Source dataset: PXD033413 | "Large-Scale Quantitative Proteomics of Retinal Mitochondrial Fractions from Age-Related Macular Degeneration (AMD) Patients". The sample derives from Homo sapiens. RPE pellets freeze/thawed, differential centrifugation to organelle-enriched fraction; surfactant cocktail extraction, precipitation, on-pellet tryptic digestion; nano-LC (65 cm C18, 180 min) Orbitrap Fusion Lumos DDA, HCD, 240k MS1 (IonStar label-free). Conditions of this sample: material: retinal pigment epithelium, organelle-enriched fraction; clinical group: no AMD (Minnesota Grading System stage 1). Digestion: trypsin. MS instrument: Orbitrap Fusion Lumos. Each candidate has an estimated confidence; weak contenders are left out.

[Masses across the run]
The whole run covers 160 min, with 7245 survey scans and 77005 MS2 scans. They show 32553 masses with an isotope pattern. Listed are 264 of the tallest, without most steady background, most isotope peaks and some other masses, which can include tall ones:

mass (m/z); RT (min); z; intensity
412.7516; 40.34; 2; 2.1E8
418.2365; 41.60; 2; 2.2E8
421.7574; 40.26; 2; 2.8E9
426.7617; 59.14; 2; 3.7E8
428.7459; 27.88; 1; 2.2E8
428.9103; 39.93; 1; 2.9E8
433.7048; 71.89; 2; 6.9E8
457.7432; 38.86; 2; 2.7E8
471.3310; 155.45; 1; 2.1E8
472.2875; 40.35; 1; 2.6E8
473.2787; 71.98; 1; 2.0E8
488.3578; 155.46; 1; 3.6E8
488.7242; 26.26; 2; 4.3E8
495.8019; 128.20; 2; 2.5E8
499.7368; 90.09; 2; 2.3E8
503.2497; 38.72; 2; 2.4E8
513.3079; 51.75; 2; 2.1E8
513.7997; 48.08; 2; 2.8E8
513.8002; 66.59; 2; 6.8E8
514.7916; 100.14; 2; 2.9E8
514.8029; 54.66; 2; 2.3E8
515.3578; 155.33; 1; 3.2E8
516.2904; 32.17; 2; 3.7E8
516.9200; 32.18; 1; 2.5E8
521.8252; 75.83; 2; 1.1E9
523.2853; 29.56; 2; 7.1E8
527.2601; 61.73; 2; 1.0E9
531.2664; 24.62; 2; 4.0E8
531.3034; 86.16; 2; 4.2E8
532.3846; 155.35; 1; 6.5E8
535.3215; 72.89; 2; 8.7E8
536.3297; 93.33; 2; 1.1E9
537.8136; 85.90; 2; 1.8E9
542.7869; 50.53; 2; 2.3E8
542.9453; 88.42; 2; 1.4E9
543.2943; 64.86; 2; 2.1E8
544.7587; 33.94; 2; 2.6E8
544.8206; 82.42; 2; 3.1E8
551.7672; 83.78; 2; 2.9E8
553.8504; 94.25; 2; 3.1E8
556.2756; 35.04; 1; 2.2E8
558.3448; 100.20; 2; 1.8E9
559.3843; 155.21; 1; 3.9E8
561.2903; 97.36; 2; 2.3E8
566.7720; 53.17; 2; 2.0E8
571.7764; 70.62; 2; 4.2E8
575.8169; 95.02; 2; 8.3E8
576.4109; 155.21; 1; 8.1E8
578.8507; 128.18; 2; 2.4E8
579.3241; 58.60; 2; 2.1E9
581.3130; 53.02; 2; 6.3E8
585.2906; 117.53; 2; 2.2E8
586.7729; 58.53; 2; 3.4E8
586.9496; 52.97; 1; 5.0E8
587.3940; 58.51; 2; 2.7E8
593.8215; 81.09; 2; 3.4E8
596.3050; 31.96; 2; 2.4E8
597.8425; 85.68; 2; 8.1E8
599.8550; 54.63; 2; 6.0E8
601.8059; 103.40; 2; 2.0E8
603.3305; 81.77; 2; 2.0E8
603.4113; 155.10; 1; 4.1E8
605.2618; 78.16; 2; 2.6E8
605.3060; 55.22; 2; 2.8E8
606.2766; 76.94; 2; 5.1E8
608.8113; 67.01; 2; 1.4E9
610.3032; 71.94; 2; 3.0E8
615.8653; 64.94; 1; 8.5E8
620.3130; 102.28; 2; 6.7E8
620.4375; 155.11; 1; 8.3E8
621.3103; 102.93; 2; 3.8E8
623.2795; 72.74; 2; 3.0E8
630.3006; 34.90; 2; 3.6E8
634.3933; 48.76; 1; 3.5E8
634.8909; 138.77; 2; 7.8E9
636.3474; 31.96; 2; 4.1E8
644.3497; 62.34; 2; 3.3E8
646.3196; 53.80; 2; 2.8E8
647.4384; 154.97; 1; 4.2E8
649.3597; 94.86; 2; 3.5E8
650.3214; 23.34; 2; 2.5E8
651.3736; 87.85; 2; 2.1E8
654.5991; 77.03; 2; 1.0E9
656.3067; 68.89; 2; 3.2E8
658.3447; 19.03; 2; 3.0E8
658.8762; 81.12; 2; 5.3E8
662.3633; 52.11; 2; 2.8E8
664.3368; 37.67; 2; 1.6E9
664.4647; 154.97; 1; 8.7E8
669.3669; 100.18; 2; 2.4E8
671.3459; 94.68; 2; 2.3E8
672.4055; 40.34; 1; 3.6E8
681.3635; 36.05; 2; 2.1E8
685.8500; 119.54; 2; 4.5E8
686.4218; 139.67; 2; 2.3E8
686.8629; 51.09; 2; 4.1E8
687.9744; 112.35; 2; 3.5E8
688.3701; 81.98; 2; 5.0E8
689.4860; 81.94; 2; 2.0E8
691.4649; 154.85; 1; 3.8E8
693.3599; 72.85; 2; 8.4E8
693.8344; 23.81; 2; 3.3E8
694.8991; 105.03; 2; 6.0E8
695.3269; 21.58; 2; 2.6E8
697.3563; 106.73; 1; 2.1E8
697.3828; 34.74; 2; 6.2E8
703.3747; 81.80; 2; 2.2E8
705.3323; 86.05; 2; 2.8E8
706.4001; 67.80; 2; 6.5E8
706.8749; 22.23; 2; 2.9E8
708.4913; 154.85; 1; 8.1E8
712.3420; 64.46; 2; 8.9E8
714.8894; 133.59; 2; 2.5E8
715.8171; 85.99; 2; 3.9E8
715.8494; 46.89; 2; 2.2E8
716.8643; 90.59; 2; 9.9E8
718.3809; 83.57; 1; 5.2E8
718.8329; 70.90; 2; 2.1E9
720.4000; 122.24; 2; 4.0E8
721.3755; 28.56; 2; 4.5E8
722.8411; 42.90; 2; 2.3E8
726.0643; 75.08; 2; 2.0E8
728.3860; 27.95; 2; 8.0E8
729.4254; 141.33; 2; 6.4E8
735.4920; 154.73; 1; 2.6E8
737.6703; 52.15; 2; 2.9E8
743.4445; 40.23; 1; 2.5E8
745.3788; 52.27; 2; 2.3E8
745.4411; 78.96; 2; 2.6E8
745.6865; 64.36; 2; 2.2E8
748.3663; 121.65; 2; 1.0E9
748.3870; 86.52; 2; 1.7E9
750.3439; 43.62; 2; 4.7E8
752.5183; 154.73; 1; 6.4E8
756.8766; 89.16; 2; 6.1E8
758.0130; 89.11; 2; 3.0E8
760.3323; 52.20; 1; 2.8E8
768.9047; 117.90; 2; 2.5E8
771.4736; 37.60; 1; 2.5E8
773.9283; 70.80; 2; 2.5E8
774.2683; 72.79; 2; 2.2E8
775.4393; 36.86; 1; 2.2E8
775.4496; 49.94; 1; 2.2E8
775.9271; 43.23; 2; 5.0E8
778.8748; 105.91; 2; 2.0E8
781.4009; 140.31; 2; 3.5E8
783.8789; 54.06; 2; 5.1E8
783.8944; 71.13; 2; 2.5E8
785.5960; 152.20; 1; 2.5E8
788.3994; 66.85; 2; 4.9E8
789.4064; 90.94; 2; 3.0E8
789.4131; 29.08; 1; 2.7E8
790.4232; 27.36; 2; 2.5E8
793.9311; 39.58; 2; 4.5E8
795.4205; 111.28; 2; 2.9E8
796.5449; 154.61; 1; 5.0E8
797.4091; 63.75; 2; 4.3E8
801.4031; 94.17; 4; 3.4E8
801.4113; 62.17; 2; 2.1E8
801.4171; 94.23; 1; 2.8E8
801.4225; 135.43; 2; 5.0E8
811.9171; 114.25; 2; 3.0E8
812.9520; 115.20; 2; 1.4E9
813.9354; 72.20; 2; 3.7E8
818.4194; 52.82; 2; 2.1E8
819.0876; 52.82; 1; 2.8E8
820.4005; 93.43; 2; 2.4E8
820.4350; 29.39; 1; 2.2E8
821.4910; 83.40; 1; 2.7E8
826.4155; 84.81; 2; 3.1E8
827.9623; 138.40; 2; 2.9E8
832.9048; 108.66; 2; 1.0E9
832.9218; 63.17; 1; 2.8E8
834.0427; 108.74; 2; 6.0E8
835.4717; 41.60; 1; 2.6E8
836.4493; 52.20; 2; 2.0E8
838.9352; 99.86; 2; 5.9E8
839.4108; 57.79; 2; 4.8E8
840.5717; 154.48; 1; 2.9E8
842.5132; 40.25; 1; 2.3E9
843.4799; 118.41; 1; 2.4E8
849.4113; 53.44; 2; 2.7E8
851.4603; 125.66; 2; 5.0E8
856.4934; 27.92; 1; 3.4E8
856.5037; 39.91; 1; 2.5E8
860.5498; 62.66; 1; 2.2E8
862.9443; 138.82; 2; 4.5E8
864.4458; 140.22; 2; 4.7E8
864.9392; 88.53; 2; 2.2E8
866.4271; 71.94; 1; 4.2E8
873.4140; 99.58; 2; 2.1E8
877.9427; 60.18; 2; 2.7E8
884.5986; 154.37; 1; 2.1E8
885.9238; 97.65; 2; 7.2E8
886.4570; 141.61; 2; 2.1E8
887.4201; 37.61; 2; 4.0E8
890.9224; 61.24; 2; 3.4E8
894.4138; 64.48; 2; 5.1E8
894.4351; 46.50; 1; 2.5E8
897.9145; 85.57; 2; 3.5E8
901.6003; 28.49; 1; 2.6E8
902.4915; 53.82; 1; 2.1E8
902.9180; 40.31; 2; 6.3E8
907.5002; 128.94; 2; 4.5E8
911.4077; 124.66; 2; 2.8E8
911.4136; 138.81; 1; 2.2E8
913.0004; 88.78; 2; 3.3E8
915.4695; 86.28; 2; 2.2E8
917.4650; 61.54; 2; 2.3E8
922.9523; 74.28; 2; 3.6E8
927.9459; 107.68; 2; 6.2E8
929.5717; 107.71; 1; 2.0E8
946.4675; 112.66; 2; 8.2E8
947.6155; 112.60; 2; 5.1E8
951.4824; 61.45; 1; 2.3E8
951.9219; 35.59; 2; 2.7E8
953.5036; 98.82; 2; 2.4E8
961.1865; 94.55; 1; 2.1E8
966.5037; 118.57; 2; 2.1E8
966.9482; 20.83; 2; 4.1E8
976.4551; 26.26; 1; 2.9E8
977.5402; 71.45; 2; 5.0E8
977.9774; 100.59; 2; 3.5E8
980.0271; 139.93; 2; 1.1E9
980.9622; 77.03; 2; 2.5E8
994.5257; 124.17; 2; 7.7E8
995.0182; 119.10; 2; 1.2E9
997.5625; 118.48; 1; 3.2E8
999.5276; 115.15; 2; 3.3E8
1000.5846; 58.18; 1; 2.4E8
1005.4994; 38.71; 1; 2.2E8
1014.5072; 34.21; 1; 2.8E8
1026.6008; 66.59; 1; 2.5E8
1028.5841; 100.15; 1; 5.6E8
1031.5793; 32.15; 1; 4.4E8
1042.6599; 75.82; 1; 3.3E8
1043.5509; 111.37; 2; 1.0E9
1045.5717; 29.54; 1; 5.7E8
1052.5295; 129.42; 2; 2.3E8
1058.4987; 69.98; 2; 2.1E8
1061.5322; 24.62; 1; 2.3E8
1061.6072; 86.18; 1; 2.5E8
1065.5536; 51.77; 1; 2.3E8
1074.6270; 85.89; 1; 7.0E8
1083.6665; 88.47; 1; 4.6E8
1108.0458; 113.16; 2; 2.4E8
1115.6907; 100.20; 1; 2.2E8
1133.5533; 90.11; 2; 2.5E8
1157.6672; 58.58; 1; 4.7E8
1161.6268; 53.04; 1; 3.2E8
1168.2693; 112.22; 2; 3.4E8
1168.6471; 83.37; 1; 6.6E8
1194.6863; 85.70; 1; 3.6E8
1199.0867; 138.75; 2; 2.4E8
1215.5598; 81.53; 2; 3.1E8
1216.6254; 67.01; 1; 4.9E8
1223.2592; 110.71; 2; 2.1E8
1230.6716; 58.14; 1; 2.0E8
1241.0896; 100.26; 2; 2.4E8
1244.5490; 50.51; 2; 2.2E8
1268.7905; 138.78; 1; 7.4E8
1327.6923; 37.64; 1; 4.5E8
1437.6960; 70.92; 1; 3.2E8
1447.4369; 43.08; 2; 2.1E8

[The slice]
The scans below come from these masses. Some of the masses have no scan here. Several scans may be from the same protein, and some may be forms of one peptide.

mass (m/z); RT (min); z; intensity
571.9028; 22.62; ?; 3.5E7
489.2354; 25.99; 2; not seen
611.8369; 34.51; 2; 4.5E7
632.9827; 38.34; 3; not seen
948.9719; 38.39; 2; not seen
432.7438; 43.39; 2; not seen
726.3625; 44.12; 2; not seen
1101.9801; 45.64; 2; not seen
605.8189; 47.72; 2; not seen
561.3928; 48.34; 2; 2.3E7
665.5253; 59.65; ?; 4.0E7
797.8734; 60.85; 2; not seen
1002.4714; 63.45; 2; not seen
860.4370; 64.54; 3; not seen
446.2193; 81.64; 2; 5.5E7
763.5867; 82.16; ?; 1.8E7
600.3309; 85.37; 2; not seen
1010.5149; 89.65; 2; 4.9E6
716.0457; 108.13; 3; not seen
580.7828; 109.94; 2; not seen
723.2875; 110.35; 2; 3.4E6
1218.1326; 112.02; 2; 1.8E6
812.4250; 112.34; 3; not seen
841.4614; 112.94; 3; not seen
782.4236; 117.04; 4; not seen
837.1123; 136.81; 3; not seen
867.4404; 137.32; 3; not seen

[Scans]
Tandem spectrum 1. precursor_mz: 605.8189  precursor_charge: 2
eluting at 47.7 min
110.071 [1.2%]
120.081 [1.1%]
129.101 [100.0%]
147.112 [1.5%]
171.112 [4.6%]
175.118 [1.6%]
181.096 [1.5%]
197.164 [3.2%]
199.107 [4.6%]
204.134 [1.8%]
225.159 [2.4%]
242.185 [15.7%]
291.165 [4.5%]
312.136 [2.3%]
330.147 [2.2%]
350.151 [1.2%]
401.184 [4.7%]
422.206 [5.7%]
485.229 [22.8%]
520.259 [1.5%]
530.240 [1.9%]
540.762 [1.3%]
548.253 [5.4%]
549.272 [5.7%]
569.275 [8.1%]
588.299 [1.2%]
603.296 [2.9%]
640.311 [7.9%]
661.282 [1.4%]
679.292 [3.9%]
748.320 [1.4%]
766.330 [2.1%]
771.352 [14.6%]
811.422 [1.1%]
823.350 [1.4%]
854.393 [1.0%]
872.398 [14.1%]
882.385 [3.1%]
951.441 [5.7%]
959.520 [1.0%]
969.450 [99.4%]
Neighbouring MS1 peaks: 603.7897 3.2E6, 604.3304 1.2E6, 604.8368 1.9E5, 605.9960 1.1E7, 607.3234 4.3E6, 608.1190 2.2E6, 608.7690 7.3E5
Assignment: LKPTMAFMSGK
Probability correct: 99%
Interpreted peaks:
m/z 120.081: immonium F
m/z 129.101: y1-H2O
m/z 147.112: y1
m/z 171.112: internal PT-CO
m/z 181.096: internal PT-H2O
m/z 199.107: internal PT
m/z 204.134: y2
m/z 225.159: b2-NH3
m/z 242.185: b2
m/z 291.165: y3
m/z 312.136: internal PTM-H2O
m/z 330.147: internal PTM
m/z 350.151: internal MAF
m/z 401.184: internal PTMA
m/z 422.206: y4
m/z 485.229: y9^2
m/z 540.762: y10-NH3^2
m/z 548.253: internal PTMAF
m/z 549.272: y10^2
m/z 569.275: y5
m/z 640.311: y6
m/z 679.292: internal PTMAFM
m/z 771.352: y7
m/z 854.393: y8-H2O
m/z 872.398: y8
m/z 951.441: y9-H2O
m/z 969.450: y9

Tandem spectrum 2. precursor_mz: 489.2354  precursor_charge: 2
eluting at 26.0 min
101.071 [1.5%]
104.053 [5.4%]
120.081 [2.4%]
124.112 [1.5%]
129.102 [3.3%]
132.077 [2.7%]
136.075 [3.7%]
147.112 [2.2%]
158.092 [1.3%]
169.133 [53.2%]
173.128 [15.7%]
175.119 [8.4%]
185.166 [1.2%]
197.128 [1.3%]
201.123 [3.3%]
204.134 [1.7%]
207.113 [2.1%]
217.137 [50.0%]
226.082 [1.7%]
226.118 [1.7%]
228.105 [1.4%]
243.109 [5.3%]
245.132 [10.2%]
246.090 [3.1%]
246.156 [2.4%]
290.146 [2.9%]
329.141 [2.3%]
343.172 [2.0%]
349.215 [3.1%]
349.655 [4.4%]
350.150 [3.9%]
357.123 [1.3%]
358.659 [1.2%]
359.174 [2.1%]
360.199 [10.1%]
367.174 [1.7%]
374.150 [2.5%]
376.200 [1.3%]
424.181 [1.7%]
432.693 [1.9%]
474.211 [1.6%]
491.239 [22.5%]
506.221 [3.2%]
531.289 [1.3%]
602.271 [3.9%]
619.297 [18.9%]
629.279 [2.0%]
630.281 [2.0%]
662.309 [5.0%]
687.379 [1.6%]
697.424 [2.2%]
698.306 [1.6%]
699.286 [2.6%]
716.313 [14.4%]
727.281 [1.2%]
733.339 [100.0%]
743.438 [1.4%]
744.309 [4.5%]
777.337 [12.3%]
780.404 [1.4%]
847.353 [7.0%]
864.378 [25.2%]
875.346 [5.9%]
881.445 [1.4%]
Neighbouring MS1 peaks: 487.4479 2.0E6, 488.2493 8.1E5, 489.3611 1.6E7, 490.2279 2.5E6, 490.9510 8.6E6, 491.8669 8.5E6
Assignment: LMNQMNAR
Probability correct: 99%
Interpreted peaks:
m/z 101.071: immonium Q
m/z 104.053: immonium M
m/z 158.092: y1-NH3
m/z 175.119: y1
m/z 217.137: a2
m/z 243.109: internal NQ
m/z 245.132: b2
m/z 246.090: internal MN
m/z 246.156: y2
m/z 343.172: y3-NH3
m/z 358.659: y6-NH3^2
m/z 359.174: b3
m/z 360.199: y3
m/z 367.174: y6^2
m/z 374.150: internal MNQ
m/z 424.181: y7-NH3^2
m/z 432.693: y7^2
m/z 474.211: y4-NH3
m/z 491.239: y4
m/z 602.271: y5-NH3
m/z 619.297: y5
m/z 716.313: y6-NH3
m/z 733.339: y6
m/z 847.353: y7-NH3
m/z 864.378: y7

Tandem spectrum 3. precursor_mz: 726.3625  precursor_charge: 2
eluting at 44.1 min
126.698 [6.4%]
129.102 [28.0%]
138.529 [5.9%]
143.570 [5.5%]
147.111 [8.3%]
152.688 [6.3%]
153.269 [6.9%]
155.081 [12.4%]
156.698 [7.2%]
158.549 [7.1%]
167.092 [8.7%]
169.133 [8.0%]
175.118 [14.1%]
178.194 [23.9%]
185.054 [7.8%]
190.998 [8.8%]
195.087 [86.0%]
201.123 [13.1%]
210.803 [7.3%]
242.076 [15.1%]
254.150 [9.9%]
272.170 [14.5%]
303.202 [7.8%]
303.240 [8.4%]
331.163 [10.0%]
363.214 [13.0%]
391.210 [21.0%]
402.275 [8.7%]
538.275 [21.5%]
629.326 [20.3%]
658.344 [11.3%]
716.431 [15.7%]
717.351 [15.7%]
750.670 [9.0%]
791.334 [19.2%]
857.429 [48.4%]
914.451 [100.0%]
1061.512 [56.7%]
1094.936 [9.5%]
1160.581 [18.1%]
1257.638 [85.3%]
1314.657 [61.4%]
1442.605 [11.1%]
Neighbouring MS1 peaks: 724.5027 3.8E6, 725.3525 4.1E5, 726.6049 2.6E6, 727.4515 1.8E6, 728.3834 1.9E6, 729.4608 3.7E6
Assignment: HGPVFGPC(cam)SQLPR
Probability correct: 99%
Interpreted peaks:
m/z 155.081: internal GP
m/z 167.092: a2
m/z 175.118: y1
m/z 195.087: b2
m/z 254.150: internal GPV
m/z 272.170: y2
m/z 363.214: a4
m/z 391.210: b4
m/z 538.275: b5
m/z 629.326: y11^2
m/z 717.351: precursor-H2O^2
m/z 857.429: y7
m/z 914.451: y8
m/z 1061.512: y9
m/z 1160.581: y10
m/z 1257.638: y11
m/z 1314.657: y12

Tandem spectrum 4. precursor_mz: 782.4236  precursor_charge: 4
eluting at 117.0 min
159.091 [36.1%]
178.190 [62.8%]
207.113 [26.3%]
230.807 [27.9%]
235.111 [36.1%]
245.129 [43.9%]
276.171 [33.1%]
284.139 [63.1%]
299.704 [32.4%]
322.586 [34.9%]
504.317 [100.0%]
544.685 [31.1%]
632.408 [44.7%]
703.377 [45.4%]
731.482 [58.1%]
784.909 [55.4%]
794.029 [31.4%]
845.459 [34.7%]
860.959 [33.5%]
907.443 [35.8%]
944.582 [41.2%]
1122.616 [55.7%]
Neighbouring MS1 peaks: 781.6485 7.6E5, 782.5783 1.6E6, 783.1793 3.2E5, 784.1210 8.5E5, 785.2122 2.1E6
Assignment: FKAIHFIHQPWYFTTTYNVVKPFLK picked at isotope +1
Probability correct: 90%
Interpreted peaks:
m/z 159.091: immonium W
m/z 245.129: internal PF
m/z 276.171: b2
m/z 284.139: internal PW
m/z 504.317: y4
m/z 632.408: y5
m/z 703.377: b11^2
m/z 731.482: y6
m/z 784.909: b12^2
m/z 860.959: y14^2
m/z 944.582: y8
m/z 1122.616: b9

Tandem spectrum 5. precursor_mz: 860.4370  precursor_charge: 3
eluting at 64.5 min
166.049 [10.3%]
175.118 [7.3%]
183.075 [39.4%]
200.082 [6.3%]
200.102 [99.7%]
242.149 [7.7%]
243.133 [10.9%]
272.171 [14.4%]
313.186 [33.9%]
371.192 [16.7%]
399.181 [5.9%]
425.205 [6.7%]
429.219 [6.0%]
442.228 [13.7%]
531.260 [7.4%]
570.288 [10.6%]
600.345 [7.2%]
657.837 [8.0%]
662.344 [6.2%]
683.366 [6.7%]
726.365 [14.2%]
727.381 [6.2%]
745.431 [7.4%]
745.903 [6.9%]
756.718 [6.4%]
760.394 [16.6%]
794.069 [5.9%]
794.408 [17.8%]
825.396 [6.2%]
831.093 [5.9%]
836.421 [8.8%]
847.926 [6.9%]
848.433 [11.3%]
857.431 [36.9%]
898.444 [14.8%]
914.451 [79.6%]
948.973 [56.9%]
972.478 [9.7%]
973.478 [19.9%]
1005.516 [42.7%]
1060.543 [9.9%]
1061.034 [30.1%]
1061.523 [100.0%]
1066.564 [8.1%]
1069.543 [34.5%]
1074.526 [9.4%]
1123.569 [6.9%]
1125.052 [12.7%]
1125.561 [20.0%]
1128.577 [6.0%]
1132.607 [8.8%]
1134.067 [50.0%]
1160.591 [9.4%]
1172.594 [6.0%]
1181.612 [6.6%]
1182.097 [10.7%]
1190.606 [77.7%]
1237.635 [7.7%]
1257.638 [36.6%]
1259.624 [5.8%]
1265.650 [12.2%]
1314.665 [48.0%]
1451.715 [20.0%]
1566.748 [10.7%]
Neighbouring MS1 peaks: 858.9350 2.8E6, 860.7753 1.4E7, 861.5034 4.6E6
Against scan 3, this peptide measures about 1127.58 Da heavier. The peaks in common include that scan's y1, y2, y7, y8, y9, y10, y11 and y12.
Assignment: AQLEQLTTKDHGPVFGPC(cam)SQLPR
Probability correct: 99%
Interpreted peaks:
m/z 175.118: y1
m/z 183.075: b2-NH3
m/z 200.102: b2
m/z 242.149: internal QL
m/z 243.133: internal LE
m/z 272.171: y2
m/z 313.186: b3
m/z 371.192: internal QLE
m/z 425.205: b4-NH3
m/z 429.219: y7^2
m/z 442.228: b4
m/z 531.260: y9^2
m/z 570.288: b5
m/z 600.345: y5
m/z 657.837: y12^2
m/z 683.366: b6
m/z 726.365: y13^2
m/z 794.069: y21^3
m/z 847.926: y15^2
m/z 848.433: y15^2 13C
m/z 857.431: y7
m/z 898.444: y16^2
m/z 914.451: y8
m/z 948.973: y17^2
m/z 1005.516: y18^2
m/z 1060.543: y19-H2O^2
m/z 1061.034: y19-NH3^2
m/z 1061.523: y9
m/z 1069.543: y19^2
m/z 1125.052: y20-H2O^2
m/z 1125.561: y20-NH3^2
m/z 1128.577: b10
m/z 1134.067: y20^2
m/z 1160.591: y10
m/z 1181.612: y21-H2O^2
m/z 1182.097: y21-NH3^2
m/z 1190.606: y21^2
m/z 1257.638: y11
m/z 1265.650: b11
m/z 1314.665: y12
m/z 1451.715: y13
m/z 1566.748: y14

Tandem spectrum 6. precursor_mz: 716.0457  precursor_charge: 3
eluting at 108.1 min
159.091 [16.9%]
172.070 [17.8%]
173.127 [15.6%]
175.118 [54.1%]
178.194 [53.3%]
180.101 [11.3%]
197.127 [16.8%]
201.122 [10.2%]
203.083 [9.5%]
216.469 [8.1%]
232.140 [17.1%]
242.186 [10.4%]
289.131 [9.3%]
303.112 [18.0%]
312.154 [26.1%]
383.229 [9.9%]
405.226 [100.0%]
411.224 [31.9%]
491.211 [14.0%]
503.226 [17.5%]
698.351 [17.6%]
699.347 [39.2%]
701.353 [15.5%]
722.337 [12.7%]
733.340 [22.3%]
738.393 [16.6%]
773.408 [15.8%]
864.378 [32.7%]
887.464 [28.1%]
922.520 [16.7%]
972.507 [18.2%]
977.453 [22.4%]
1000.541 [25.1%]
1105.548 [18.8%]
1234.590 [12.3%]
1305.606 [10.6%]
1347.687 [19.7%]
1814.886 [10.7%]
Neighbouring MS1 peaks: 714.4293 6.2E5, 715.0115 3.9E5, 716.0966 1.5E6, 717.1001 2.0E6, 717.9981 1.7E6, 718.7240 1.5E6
Relative to scan 2, this peptide measures about 1168.66 Da heavier. The peaks in common include that scan's y1, y6 and y7.
Assignment: GNMALAIKLEKLMNQMNAR
Probability correct: 99%
Interpreted peaks:
m/z 172.070: b2
m/z 175.118: y1
m/z 303.112: b3
m/z 733.340: y6
m/z 738.393: y12^2
m/z 864.378: y7
m/z 922.520: y16^2
m/z 977.453: y8
m/z 1105.548: y9
m/z 1234.590: y10
m/z 1347.687: y11

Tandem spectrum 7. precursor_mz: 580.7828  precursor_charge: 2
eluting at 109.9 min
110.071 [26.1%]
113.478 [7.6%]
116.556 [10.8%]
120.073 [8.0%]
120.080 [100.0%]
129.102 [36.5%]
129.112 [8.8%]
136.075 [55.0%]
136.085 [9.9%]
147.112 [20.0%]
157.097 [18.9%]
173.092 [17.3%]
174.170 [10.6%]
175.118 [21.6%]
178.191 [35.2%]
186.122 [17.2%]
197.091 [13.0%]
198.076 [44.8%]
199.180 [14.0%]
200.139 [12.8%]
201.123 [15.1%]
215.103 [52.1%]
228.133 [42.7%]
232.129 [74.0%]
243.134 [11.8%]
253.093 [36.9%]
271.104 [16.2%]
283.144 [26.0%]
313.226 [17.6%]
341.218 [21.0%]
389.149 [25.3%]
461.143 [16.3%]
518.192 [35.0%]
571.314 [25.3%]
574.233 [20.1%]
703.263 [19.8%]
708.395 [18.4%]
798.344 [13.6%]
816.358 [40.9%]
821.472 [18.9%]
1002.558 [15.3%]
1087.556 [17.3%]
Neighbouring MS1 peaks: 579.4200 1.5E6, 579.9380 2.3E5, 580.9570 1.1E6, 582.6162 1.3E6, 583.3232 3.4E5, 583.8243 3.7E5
Assignment: GQC(cam)DLELINV
Probability correct: 99%
Interpreted peaks:
m/z 215.103: y2-NH3
m/z 232.129: y2
m/z 341.218: internal LIN
m/z 389.149: internal C(cam)DL
m/z 461.143: b4
m/z 518.192: internal C(cam)DLE
m/z 574.233: b5
m/z 703.263: b6
m/z 798.344: b7-H2O
m/z 816.358: b7

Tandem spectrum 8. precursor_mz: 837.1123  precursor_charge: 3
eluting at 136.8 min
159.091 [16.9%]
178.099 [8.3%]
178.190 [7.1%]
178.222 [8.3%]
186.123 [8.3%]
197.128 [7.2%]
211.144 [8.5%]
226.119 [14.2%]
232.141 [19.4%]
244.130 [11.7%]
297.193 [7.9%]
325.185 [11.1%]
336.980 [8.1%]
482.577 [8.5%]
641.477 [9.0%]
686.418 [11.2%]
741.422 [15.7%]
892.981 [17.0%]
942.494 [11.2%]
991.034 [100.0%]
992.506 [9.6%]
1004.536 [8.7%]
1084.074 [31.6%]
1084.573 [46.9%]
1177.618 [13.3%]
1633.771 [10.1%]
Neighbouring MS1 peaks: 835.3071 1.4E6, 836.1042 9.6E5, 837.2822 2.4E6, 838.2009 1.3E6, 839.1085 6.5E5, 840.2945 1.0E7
Assignment: GVSVWPVGLVGGLRFEGPQVQDGR
Probability correct: 90%
Interpreted peaks:
m/z 159.091: immonium W
m/z 197.128: internal PV
m/z 226.119: b3-H2O
m/z 232.141: y2
m/z 244.130: b3
m/z 325.185: b4-H2O
m/z 892.981: y17^2
m/z 991.034: y19^2
m/z 1084.074: y20^2
m/z 1084.573: y20^2 13C

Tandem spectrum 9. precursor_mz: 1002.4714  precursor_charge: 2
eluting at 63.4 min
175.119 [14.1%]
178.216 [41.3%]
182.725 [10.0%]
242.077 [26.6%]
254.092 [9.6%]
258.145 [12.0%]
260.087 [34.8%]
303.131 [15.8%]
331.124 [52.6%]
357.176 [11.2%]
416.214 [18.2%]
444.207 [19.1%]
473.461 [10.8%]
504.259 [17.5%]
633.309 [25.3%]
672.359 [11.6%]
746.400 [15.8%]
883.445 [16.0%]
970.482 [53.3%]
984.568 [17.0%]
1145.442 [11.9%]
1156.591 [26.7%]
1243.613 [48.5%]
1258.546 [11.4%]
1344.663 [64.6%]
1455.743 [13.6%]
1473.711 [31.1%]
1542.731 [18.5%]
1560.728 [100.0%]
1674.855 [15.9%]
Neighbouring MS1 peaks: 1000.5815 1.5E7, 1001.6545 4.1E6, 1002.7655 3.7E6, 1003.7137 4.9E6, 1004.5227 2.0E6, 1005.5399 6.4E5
Assignment: GSDALSETSSVSHIEDLEK
Probability correct: 99%
Interpreted peaks:
m/z 242.077: b3-H2O
m/z 258.145: y2-H2O
m/z 260.087: b3
m/z 303.131: a4
m/z 331.124: b4
m/z 416.214: a5
m/z 444.207: b5
m/z 504.259: y4
m/z 633.309: y5
m/z 746.400: y6
m/z 883.445: y7
m/z 970.482: y8
m/z 1156.591: y10
m/z 1243.613: y11
m/z 1258.546: b13
m/z 1344.663: y12
m/z 1473.711: y13
m/z 1542.731: y14-H2O
m/z 1560.728: y14

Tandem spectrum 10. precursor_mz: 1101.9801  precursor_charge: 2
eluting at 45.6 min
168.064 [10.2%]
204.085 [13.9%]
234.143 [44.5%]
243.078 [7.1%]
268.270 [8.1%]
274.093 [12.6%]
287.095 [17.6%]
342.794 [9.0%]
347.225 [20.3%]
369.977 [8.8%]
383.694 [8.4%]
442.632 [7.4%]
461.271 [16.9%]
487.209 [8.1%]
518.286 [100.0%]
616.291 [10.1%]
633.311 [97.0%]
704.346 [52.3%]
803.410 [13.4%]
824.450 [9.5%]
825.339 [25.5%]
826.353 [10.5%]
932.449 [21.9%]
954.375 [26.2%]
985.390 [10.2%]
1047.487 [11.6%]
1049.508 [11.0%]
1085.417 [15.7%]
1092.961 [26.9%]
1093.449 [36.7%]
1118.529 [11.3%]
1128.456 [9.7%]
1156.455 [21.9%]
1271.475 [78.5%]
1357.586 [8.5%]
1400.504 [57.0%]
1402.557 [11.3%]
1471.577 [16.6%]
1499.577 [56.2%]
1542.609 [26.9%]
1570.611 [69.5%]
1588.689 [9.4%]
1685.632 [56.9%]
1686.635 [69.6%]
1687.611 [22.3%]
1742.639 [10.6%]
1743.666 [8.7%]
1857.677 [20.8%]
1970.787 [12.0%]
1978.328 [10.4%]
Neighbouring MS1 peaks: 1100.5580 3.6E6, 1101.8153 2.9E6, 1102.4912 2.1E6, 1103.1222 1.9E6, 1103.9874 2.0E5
Assignment: unknown

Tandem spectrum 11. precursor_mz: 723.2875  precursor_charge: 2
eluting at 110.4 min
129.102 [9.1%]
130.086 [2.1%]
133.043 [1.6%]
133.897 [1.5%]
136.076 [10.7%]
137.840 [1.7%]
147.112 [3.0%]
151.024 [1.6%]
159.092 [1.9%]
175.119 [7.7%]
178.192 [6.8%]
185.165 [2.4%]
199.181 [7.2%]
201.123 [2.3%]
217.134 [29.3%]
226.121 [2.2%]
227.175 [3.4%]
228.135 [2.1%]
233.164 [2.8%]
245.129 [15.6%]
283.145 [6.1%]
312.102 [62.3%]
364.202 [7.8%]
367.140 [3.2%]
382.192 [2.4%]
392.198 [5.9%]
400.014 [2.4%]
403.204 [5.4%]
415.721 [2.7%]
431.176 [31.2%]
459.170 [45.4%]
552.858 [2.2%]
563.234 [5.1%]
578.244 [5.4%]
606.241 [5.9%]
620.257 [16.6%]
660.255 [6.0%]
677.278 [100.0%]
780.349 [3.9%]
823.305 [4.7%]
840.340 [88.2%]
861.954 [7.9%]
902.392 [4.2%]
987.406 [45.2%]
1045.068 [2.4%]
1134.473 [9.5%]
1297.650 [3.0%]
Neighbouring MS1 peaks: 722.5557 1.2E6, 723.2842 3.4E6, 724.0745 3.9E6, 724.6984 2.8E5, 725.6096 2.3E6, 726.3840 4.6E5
Assignment: C(pyrocam)APFFYGGC(cam)GGNR
Probability correct: 70%
Interpreted peaks:
m/z 133.043: immonium C(cam)
m/z 136.076: immonium Y
m/z 175.119: y1
m/z 217.134: internal PF-CO
m/z 245.129: internal PF
m/z 312.102: b3
m/z 392.198: internal PFF
m/z 403.204: y4
m/z 431.176: a4
m/z 459.170: b4
m/z 563.234: y5
m/z 578.244: a5
m/z 606.241: b5
m/z 620.257: y6
m/z 660.255: y7-NH3
m/z 677.278: y7
m/z 823.305: y8-NH3
m/z 840.340: y8
m/z 987.406: y9
m/z 1134.473: y10

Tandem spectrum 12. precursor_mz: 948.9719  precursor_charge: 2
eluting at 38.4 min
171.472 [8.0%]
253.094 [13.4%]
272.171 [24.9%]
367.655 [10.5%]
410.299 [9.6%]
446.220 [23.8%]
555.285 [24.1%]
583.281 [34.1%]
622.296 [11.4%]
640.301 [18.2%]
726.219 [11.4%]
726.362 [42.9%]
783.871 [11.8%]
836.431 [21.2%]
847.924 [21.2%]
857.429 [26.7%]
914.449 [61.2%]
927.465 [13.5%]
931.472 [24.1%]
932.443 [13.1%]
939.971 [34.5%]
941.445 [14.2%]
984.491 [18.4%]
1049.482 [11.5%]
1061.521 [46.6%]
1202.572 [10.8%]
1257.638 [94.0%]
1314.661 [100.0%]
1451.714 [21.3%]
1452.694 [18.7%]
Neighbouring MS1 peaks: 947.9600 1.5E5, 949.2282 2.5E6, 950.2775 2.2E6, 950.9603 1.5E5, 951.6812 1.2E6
Compared with scan 3, this peptide measures about 445.22 Da heavier. Recurring here: scan 3's y2, y7, y8, y9, y11 and y12. Shifted by that mass: that scan's b2 to 640.301 (b6 here), b4 to 836.431 (b8 here).
Assignment: TTKDHGPVFGPC(cam)SQLPR
Probability correct: 99%
Interpreted peaks:
m/z 253.094: internal DH
m/z 272.171: y2
m/z 446.220: b4
m/z 555.285: a5
m/z 583.281: b5
m/z 622.296: b6-H2O
m/z 640.301: b6
m/z 726.362: y13^2
m/z 783.871: y14^2
m/z 836.431: b8
m/z 847.924: y15^2
m/z 857.429: y7
m/z 914.449: y8
m/z 939.971: precursor-H2O^2
m/z 1061.521: y9
m/z 1257.638: y11
m/z 1314.661: y12
m/z 1451.714: y13

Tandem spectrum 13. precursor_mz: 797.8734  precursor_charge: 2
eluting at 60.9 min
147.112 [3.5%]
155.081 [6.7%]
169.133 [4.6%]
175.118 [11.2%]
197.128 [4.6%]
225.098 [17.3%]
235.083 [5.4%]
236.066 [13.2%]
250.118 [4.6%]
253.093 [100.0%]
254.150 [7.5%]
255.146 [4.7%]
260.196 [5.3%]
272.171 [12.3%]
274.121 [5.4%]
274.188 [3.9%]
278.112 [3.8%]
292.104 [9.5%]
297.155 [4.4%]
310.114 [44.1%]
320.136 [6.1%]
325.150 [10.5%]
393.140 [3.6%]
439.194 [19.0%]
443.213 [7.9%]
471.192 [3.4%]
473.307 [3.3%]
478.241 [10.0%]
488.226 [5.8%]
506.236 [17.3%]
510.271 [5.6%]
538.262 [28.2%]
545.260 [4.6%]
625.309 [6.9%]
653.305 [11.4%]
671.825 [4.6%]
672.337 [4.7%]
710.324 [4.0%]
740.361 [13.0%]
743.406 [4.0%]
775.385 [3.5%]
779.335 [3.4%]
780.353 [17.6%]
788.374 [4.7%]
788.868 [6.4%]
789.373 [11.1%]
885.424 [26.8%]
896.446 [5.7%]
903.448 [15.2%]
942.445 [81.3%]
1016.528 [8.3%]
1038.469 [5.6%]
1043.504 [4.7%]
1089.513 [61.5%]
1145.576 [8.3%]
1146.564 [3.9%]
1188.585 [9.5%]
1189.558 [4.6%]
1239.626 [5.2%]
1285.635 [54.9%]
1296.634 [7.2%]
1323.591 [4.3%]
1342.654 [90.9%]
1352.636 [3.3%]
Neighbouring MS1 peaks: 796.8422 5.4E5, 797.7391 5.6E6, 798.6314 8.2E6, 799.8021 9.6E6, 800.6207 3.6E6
Assignment: DHGPVFGPC(cam)S(fo)QLPR
Probability correct: 85%
Interpreted peaks:
m/z 155.081: internal GP
m/z 169.133: internal PV-CO
m/z 175.118: y1
m/z 197.128: internal PV
m/z 225.098: a2
m/z 235.083: b2-H2O
m/z 253.093: b2
m/z 254.150: internal GPV
m/z 255.146: y2-NH3
m/z 272.171: y2
m/z 292.104: b3-H2O
m/z 310.114: b3
m/z 443.213: y7^2
m/z 478.241: a5
m/z 488.226: b5-H2O
m/z 506.236: b5
m/z 545.260: y9^2
m/z 625.309: a6
m/z 653.305: b6
m/z 671.825: y12^2
m/z 710.324: b7
m/z 740.361: y13^2
m/z 788.374: y6
m/z 788.868: precursor-H2O^2
m/z 789.373: precursor-H2O^2 13C
m/z 885.424: y7
m/z 942.445: y8
m/z 1089.513: y9
m/z 1188.585: y10
m/z 1285.635: y11
m/z 1342.654: y12

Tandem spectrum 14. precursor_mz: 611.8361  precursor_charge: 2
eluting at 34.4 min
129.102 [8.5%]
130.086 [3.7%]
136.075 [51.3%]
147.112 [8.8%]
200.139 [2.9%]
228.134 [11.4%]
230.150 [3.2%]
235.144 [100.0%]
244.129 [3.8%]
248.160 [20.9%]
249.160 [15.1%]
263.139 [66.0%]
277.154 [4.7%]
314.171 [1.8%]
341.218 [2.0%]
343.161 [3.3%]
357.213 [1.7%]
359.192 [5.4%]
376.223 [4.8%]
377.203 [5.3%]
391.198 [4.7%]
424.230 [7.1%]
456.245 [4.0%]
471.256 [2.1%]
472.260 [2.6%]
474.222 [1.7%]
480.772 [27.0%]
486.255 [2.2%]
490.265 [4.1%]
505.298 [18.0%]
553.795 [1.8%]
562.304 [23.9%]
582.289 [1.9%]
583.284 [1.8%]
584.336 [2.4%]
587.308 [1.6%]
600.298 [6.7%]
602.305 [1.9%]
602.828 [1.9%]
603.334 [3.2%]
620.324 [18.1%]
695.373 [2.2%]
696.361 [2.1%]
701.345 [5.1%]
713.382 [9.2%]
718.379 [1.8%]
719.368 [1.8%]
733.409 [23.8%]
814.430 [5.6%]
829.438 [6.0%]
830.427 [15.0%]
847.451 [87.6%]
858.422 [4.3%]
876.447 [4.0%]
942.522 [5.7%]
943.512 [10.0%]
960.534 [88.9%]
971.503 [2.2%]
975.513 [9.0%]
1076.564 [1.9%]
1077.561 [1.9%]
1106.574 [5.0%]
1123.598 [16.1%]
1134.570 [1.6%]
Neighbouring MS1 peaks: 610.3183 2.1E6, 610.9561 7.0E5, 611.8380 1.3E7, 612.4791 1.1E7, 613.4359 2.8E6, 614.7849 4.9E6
Assignment: VYINLDKETK
Probability correct: 99%
Interpreted peaks:
m/z 129.102: y1-H2O
m/z 130.086: y1-NH3
m/z 136.075: immonium Y
m/z 147.112: y1
m/z 200.139: internal IN-CO
m/z 228.134: internal IN
m/z 230.150: y2-H2O
m/z 235.144: a2
m/z 244.129: internal DK
m/z 248.160: y2
m/z 249.160: internal YI-CO
m/z 263.139: b2
m/z 277.154: internal YI
m/z 341.218: internal INL
m/z 343.161: internal NLD
m/z 357.213: internal LDK
m/z 359.192: y3-H2O
m/z 376.223: b3
m/z 377.203: y3
m/z 391.198: internal YIN
m/z 424.230: y7^2
m/z 456.245: internal INLD
m/z 471.256: internal NLDK
m/z 472.260: b4-H2O
m/z 474.222: internal DKET
m/z 480.772: y8^2
m/z 486.255: internal LDKE
m/z 490.265: b4
m/z 505.298: y4
m/z 553.795: y9-NH3^2
m/z 562.304: y9^2
m/z 602.828: precursor-H2O^2
m/z 620.324: y5
m/z 701.345: b6-NH3
m/z 718.379: b6
m/z 733.409: y6
m/z 829.438: b7-NH3
m/z 830.427: y7-NH3
m/z 847.451: y7
m/z 942.522: y8-H2O
m/z 943.512: y8-NH3
m/z 960.534: y8
m/z 975.513: b8
m/z 1076.564: b9
m/z 1077.561: b9 13C
m/z 1106.574: y9-NH3
m/z 1123.598: y9

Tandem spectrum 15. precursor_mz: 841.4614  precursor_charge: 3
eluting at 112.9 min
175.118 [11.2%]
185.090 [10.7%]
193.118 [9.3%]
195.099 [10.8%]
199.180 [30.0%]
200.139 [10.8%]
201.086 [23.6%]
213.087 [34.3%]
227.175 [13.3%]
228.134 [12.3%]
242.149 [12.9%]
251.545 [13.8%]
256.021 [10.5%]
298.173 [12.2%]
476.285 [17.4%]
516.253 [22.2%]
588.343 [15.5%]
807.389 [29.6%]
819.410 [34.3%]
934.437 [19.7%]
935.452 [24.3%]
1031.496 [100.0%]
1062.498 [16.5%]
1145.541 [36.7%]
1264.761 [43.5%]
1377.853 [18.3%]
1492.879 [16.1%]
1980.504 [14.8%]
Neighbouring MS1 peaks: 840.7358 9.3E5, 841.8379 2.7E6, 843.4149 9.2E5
Assignment: LLSPGARLITIEINPDC(cam)AAITQR
Probability correct: 90%
Interpreted peaks:
m/z 175.118: y1
m/z 199.180: a2
m/z 200.139: internal IN-CO
m/z 213.087: internal PD
m/z 227.175: b2
m/z 228.134: internal IN
m/z 298.173: internal LSP
m/z 516.253: y9^2
m/z 588.343: y5
m/z 819.410: y7
m/z 934.437: y8
m/z 1031.496: y9
m/z 1145.541: y10
m/z 1264.761: b12
m/z 1377.853: b13

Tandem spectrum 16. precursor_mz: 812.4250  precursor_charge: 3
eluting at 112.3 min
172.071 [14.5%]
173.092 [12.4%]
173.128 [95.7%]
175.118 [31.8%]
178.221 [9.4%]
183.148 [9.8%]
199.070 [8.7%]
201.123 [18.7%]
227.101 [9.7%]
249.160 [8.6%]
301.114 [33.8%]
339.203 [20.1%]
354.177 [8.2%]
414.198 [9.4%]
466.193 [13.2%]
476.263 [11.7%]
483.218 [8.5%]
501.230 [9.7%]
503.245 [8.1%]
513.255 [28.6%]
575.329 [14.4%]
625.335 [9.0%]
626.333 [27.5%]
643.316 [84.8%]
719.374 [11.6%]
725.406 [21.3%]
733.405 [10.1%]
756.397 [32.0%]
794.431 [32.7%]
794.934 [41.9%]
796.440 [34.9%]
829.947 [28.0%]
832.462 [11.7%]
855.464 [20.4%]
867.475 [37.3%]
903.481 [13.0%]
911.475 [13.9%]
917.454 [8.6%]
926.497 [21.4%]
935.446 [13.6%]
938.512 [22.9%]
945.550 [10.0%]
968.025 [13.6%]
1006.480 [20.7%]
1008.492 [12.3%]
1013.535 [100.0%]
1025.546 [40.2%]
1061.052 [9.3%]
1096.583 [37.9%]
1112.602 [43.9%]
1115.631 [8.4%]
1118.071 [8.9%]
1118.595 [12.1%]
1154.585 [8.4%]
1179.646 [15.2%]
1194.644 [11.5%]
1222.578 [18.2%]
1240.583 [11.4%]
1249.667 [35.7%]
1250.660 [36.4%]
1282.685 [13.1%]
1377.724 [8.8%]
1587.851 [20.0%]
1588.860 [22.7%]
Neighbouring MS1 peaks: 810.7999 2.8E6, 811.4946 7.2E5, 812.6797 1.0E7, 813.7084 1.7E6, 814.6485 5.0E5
Assignment: SINGELYAPLQHVSAVLPGGAADR
Probability correct: 99%
Interpreted peaks:
m/z 172.071: internal NG
m/z 173.128: a2
m/z 175.118: y1
m/z 201.123: b2
m/z 301.114: internal NGE
m/z 339.203: internal PLQ
m/z 354.177: b4-H2O
m/z 414.198: internal INGE
m/z 476.263: internal PLQH
m/z 483.218: b5-H2O
m/z 501.230: b5
m/z 575.329: internal PLQHV
m/z 625.335: y13^2
m/z 643.316: y7
m/z 756.397: y8
m/z 794.431: y16^2
m/z 794.934: y16^2 13C
m/z 829.947: y17^2
m/z 855.464: y9
m/z 911.475: y18^2
m/z 926.497: y10
m/z 968.025: y19^2
m/z 1013.535: y11
m/z 1061.052: y21^2
m/z 1112.602: y12
m/z 1118.071: y22^2
m/z 1249.667: y13
m/z 1250.660: y13 13C
m/z 1377.724: y14
m/z 1587.851: y16
m/z 1588.860: y16 13C

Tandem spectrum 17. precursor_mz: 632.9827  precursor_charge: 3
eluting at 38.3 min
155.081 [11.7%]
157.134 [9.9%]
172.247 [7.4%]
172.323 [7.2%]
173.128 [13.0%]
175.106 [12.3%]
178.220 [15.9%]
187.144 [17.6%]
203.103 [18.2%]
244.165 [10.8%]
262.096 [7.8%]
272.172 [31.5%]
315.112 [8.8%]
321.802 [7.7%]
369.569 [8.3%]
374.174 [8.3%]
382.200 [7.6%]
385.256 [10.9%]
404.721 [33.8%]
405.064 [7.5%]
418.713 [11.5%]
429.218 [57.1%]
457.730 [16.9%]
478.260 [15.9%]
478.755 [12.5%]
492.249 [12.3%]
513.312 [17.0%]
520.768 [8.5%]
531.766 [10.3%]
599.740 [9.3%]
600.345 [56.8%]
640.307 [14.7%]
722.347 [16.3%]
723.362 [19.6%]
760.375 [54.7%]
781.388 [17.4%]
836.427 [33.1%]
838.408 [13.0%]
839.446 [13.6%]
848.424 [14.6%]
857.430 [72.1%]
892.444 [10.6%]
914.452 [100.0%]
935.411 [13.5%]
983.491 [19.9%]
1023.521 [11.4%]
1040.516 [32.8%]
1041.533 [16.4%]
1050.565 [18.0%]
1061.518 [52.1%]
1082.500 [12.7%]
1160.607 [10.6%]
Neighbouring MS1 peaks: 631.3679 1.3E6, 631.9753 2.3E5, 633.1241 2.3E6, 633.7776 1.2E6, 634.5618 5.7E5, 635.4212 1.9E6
The same neutral mass as scan 12, in a different charge state and at about the same time. The peaks in common include scan 12's b6, b8, y2, y7, y8 and y9.
Assignment: TTKDHGPVFGPC(cam)SQLPR
Probability correct: 99%
Interpreted peaks:
m/z 155.081: internal GP
m/z 175.106: a2
m/z 203.103: b2
m/z 272.172: y2
m/z 315.112: internal GPC(cam)
m/z 385.256: y3
m/z 418.713: b8^2
m/z 429.218: y7^2
m/z 457.730: y8^2
m/z 492.249: b9^2
m/z 513.312: y4
m/z 520.768: b10^2
m/z 600.345: y5
m/z 640.307: b6
m/z 760.375: y6
m/z 836.427: b8
m/z 857.430: y7
m/z 914.452: y8
m/z 983.491: b9
m/z 1040.516: b10
m/z 1061.518: y9

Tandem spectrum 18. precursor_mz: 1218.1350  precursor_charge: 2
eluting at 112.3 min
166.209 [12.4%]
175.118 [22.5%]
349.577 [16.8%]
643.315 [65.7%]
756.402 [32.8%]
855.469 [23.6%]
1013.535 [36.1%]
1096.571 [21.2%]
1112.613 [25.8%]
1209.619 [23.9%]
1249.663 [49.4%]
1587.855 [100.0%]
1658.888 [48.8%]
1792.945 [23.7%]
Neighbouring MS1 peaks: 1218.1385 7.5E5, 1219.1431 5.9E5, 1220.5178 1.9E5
The same neutral mass as scan 16, in a different charge state and at about the same time. Recurring here: scan 16's y1, y7, y8, y9, y11, y12, y13 and y16.
Assignment: SINGELYAPLQHVSAVLPGGAADR
Probability correct: 90%
Interpreted peaks:
m/z 175.118: y1
m/z 643.315: y7
m/z 756.402: y8
m/z 855.469: y9
m/z 1013.535: y11
m/z 1112.613: y12
m/z 1209.619: precursor-NH3^2
m/z 1249.663: y13
m/z 1587.855: y16
m/z 1658.888: y17
m/z 1792.945: b17

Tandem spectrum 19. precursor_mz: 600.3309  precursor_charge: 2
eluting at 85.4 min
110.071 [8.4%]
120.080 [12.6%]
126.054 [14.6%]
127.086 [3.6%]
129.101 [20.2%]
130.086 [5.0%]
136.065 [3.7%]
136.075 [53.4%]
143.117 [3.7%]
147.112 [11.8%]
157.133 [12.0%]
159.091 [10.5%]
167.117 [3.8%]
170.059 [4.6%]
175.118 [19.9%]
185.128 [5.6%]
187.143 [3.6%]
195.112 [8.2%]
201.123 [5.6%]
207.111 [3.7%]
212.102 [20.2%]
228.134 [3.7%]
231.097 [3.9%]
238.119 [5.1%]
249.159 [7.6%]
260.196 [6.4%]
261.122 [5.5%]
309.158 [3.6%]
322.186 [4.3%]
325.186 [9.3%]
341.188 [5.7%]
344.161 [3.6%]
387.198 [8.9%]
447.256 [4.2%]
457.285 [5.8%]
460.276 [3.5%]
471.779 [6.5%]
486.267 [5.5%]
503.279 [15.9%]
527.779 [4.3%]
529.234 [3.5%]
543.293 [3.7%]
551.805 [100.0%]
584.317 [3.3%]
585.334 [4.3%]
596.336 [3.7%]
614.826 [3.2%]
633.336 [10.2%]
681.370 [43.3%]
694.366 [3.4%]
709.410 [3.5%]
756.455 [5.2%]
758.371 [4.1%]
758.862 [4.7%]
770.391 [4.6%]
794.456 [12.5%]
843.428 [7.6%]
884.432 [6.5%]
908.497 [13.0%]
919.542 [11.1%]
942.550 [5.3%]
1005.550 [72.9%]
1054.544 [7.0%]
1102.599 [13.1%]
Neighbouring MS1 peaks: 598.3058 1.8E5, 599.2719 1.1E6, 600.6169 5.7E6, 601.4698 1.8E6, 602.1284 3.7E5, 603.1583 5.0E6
Assignment: PPPNLPYFVR
Probability correct: 99%
Interpreted peaks:
m/z 120.080: immonium F
m/z 136.075: immonium Y
m/z 167.117: a2
m/z 175.118: y1
m/z 195.112: b2
m/z 212.102: internal PN
m/z 228.134: internal NL
m/z 261.122: internal PY
m/z 309.158: internal PPN
m/z 325.186: internal PNL
m/z 341.188: y5^2
m/z 503.279: y8^2
m/z 543.293: y9-NH3^2
m/z 551.805: y9^2
m/z 584.317: y4
m/z 681.370: y5
m/z 794.456: y6
m/z 908.497: y7
m/z 1005.550: y8
m/z 1102.599: y9

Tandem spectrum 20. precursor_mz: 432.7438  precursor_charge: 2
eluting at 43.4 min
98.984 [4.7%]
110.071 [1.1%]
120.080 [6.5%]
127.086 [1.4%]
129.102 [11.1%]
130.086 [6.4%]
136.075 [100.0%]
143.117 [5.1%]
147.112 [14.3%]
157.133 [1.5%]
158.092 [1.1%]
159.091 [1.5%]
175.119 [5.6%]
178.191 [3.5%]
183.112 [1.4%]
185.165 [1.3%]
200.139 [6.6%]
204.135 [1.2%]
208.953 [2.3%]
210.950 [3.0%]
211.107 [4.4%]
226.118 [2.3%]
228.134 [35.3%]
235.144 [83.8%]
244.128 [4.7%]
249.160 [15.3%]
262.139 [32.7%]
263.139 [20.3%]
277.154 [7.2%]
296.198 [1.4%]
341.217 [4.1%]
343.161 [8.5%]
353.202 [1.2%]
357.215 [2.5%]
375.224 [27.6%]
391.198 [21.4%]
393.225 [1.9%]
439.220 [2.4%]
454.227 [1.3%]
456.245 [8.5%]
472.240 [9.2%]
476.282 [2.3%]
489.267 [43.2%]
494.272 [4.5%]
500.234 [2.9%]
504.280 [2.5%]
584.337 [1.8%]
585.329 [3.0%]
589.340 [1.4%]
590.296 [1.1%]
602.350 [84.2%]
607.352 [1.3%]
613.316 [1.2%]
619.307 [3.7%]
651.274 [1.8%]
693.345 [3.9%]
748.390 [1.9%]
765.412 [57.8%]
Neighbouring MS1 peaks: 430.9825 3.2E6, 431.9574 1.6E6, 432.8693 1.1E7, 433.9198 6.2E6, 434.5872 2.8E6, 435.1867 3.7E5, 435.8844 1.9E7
Compared with scan 14, the neutral mass is about 358.18 Da lighter. Recurring here: that scan's b2 and y1. Moved by the same mass: scan 14's y5 to 262.139 (y2 here), y6 to 375.224 (y3 here), y7 to 489.267 (y4 here), y8 to 602.350 (y5 here), y9 to 765.412 (y6 here).
Assignment: VYINLDK
Probability correct: 99%
Interpreted peaks:
m/z 129.102: y1-H2O
m/z 130.086: y1-NH3
m/z 136.075: immonium Y
m/z 147.112: y1
m/z 200.139: internal IN-CO
m/z 228.134: internal IN
m/z 235.144: a2
m/z 244.128: y2-H2O
m/z 249.160: internal YI-CO
m/z 262.139: y2
m/z 263.139: b2
m/z 277.154: internal YI
m/z 341.217: internal INL
m/z 343.161: internal NLD
m/z 357.215: y3-H2O
m/z 375.224: y3
m/z 391.198: internal YIN
m/z 456.245: internal INLD
m/z 472.240: y4-NH3
m/z 489.267: y4
m/z 504.280: internal YINL
m/z 584.337: y5-H2O
m/z 602.350: y5
m/z 748.390: y6-NH3
m/z 765.412: y6

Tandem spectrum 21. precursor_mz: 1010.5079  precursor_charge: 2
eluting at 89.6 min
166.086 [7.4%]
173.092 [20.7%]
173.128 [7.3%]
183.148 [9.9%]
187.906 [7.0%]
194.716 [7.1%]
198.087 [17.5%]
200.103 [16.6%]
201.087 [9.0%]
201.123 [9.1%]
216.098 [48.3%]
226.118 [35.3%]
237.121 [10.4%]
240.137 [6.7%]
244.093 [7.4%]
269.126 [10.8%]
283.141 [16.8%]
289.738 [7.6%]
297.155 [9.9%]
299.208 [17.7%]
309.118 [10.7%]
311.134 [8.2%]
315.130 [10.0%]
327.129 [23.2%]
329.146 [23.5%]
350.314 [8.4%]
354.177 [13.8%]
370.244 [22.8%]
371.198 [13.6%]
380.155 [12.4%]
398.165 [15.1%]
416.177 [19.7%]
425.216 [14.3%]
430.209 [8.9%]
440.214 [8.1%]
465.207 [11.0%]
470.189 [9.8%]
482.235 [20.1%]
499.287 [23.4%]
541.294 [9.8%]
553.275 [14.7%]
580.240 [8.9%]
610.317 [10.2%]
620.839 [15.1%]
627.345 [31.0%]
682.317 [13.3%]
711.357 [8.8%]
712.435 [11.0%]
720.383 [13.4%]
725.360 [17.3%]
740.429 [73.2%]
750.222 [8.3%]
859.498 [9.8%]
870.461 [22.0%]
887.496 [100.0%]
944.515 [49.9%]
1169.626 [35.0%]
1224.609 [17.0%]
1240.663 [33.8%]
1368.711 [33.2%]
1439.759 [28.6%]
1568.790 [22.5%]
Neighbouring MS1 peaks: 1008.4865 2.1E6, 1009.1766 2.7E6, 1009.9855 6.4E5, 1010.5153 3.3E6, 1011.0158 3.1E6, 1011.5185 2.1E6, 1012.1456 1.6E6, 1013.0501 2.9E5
Assignment: KAVAEQLFGPQAQAENTAF
Probability correct: 99%
Interpreted peaks:
m/z 166.086: y1
m/z 173.092: internal TA
m/z 198.087: internal NT-H2O
m/z 200.103: internal QA
m/z 201.087: internal AE
m/z 216.098: internal NT
m/z 226.118: internal PQ
m/z 237.121: y2
m/z 244.093: internal EN
m/z 283.141: internal GPQ
m/z 297.155: internal PQA
m/z 299.208: b3
m/z 311.134: internal AEQ-H2O
m/z 315.130: internal AEN
m/z 329.146: internal AEQ
m/z 354.177: internal GPQA
m/z 370.244: b4
m/z 416.177: internal AENT
m/z 425.216: internal PQAQ
m/z 430.209: internal FGPQ
m/z 499.287: b5
m/z 610.317: b6-NH3
m/z 620.839: b12^2
m/z 627.345: b6
m/z 712.435: a7
m/z 720.383: b14^2
m/z 740.429: b7
m/z 859.498: a8
m/z 870.461: b8-NH3
m/z 887.496: b8
m/z 944.515: b9
m/z 1169.626: b11
m/z 1240.663: b12
m/z 1368.711: b13
m/z 1439.759: b14
m/z 1568.790: b15

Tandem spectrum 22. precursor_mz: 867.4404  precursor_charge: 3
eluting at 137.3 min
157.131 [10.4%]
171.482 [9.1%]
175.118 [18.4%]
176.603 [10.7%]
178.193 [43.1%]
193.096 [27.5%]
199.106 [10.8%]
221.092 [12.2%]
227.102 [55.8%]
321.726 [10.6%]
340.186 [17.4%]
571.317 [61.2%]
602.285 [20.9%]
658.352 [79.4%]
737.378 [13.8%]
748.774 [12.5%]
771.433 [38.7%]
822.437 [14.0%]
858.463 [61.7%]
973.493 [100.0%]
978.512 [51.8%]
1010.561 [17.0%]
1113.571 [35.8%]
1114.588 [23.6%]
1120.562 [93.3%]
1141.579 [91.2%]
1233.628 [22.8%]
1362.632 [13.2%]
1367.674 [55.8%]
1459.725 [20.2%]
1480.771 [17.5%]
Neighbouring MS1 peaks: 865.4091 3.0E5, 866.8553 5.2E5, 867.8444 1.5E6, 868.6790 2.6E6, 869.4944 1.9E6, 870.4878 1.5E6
Assignment: GYVNFRLQYPELFDSLSPEAVR
Probability correct: 99%
Interpreted peaks:
m/z 175.118: y1
m/z 193.096: a2
m/z 199.106: internal PE-CO
m/z 221.092: b2
m/z 227.102: internal PE
m/z 340.186: internal PEL
m/z 571.317: y5
m/z 602.285: internal PELFD
m/z 658.352: y6
m/z 737.378: b6
m/z 771.433: y7
m/z 858.463: y8
m/z 973.493: y9
m/z 978.512: b8
m/z 1120.562: y10
m/z 1141.579: b9
m/z 1233.628: y11
m/z 1367.674: b11
m/z 1459.725: y13
m/z 1480.771: b12

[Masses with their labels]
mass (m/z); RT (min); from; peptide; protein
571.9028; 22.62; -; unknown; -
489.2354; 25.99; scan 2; LMNQMNAR; HSDL2
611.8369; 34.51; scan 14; VYINLDKETK; NDUFS6
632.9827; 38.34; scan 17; TTKDHGPVFGPC(cam)SQLPR; RLBP1
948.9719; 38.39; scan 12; TTKDHGPVFGPC(cam)SQLPR; RLBP1
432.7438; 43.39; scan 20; VYINLDK; NDUFS6
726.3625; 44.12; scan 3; HGPVFGPC(cam)SQLPR; RLBP1
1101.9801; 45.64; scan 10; unknown; -
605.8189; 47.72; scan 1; LKPTMAFMSGK; HSDL2
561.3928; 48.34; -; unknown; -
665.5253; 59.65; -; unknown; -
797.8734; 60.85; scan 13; DHGPVFGPC(cam)S(fo)QLPR; RLBP1
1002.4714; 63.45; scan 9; GSDALSETSSVSHIEDLEK; PDXDC1
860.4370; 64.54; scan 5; AQLEQLTTKDHGPVFGPC(cam)SQLPR; RLBP1
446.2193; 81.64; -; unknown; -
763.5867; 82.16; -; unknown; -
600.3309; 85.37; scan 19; PPPNLPYFVR; MRPL49
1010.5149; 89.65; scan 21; KAVAEQLFGPQAQAENTAF; RLBP1
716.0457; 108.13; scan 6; GNMALAIKLEKLMNQMNAR; HSDL2
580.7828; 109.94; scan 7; GQC(cam)DLELINV; CLTC
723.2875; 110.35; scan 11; C(pyrocam)APFFYGGC(cam)GGNR (uncertain); APP, if the peptide is right
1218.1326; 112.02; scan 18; SINGELYAPLQHVSAVLPGGAADR; SNX27
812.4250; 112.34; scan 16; SINGELYAPLQHVSAVLPGGAADR; SNX27
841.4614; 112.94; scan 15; LLSPGARLITIEINPDC(cam)AAITQR; COMT
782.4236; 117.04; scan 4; FKAIHFIHQPWYFTTTYNVVKPFLK picked at isotope +1; RLBP1
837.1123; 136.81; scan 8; GVSVWPVGLVGGLRFEGPQVQDGR; B3GAT3
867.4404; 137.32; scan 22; GYVNFRLQYPELFDSLSPEAVR; RLBP1

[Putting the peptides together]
- Scans 1, 2 and 6: 3 peptides of Hydroxysteroid dehydrogenase-like protein 2 (HSDL2, Q6YN16). These scans cover residues 384-394 and 399-417 of its 418 residues.
- Scans 3, 4, 5, 12, 13, 17, 21 and 22: 7 peptides of Retinaldehyde-binding protein 1 (RLBP1, P12271). These scans cover residues 20-42, 116-137, 235-259 and 299-317 of its 317 residues.
- Scans 14 and 20: 2 peptides of NADH dehydrogenase [ubiquinone] iron-sulfur protein 6, mitochondrial (NDUFS6, O75380). These scans cover residues 99-108 of its 124 residues.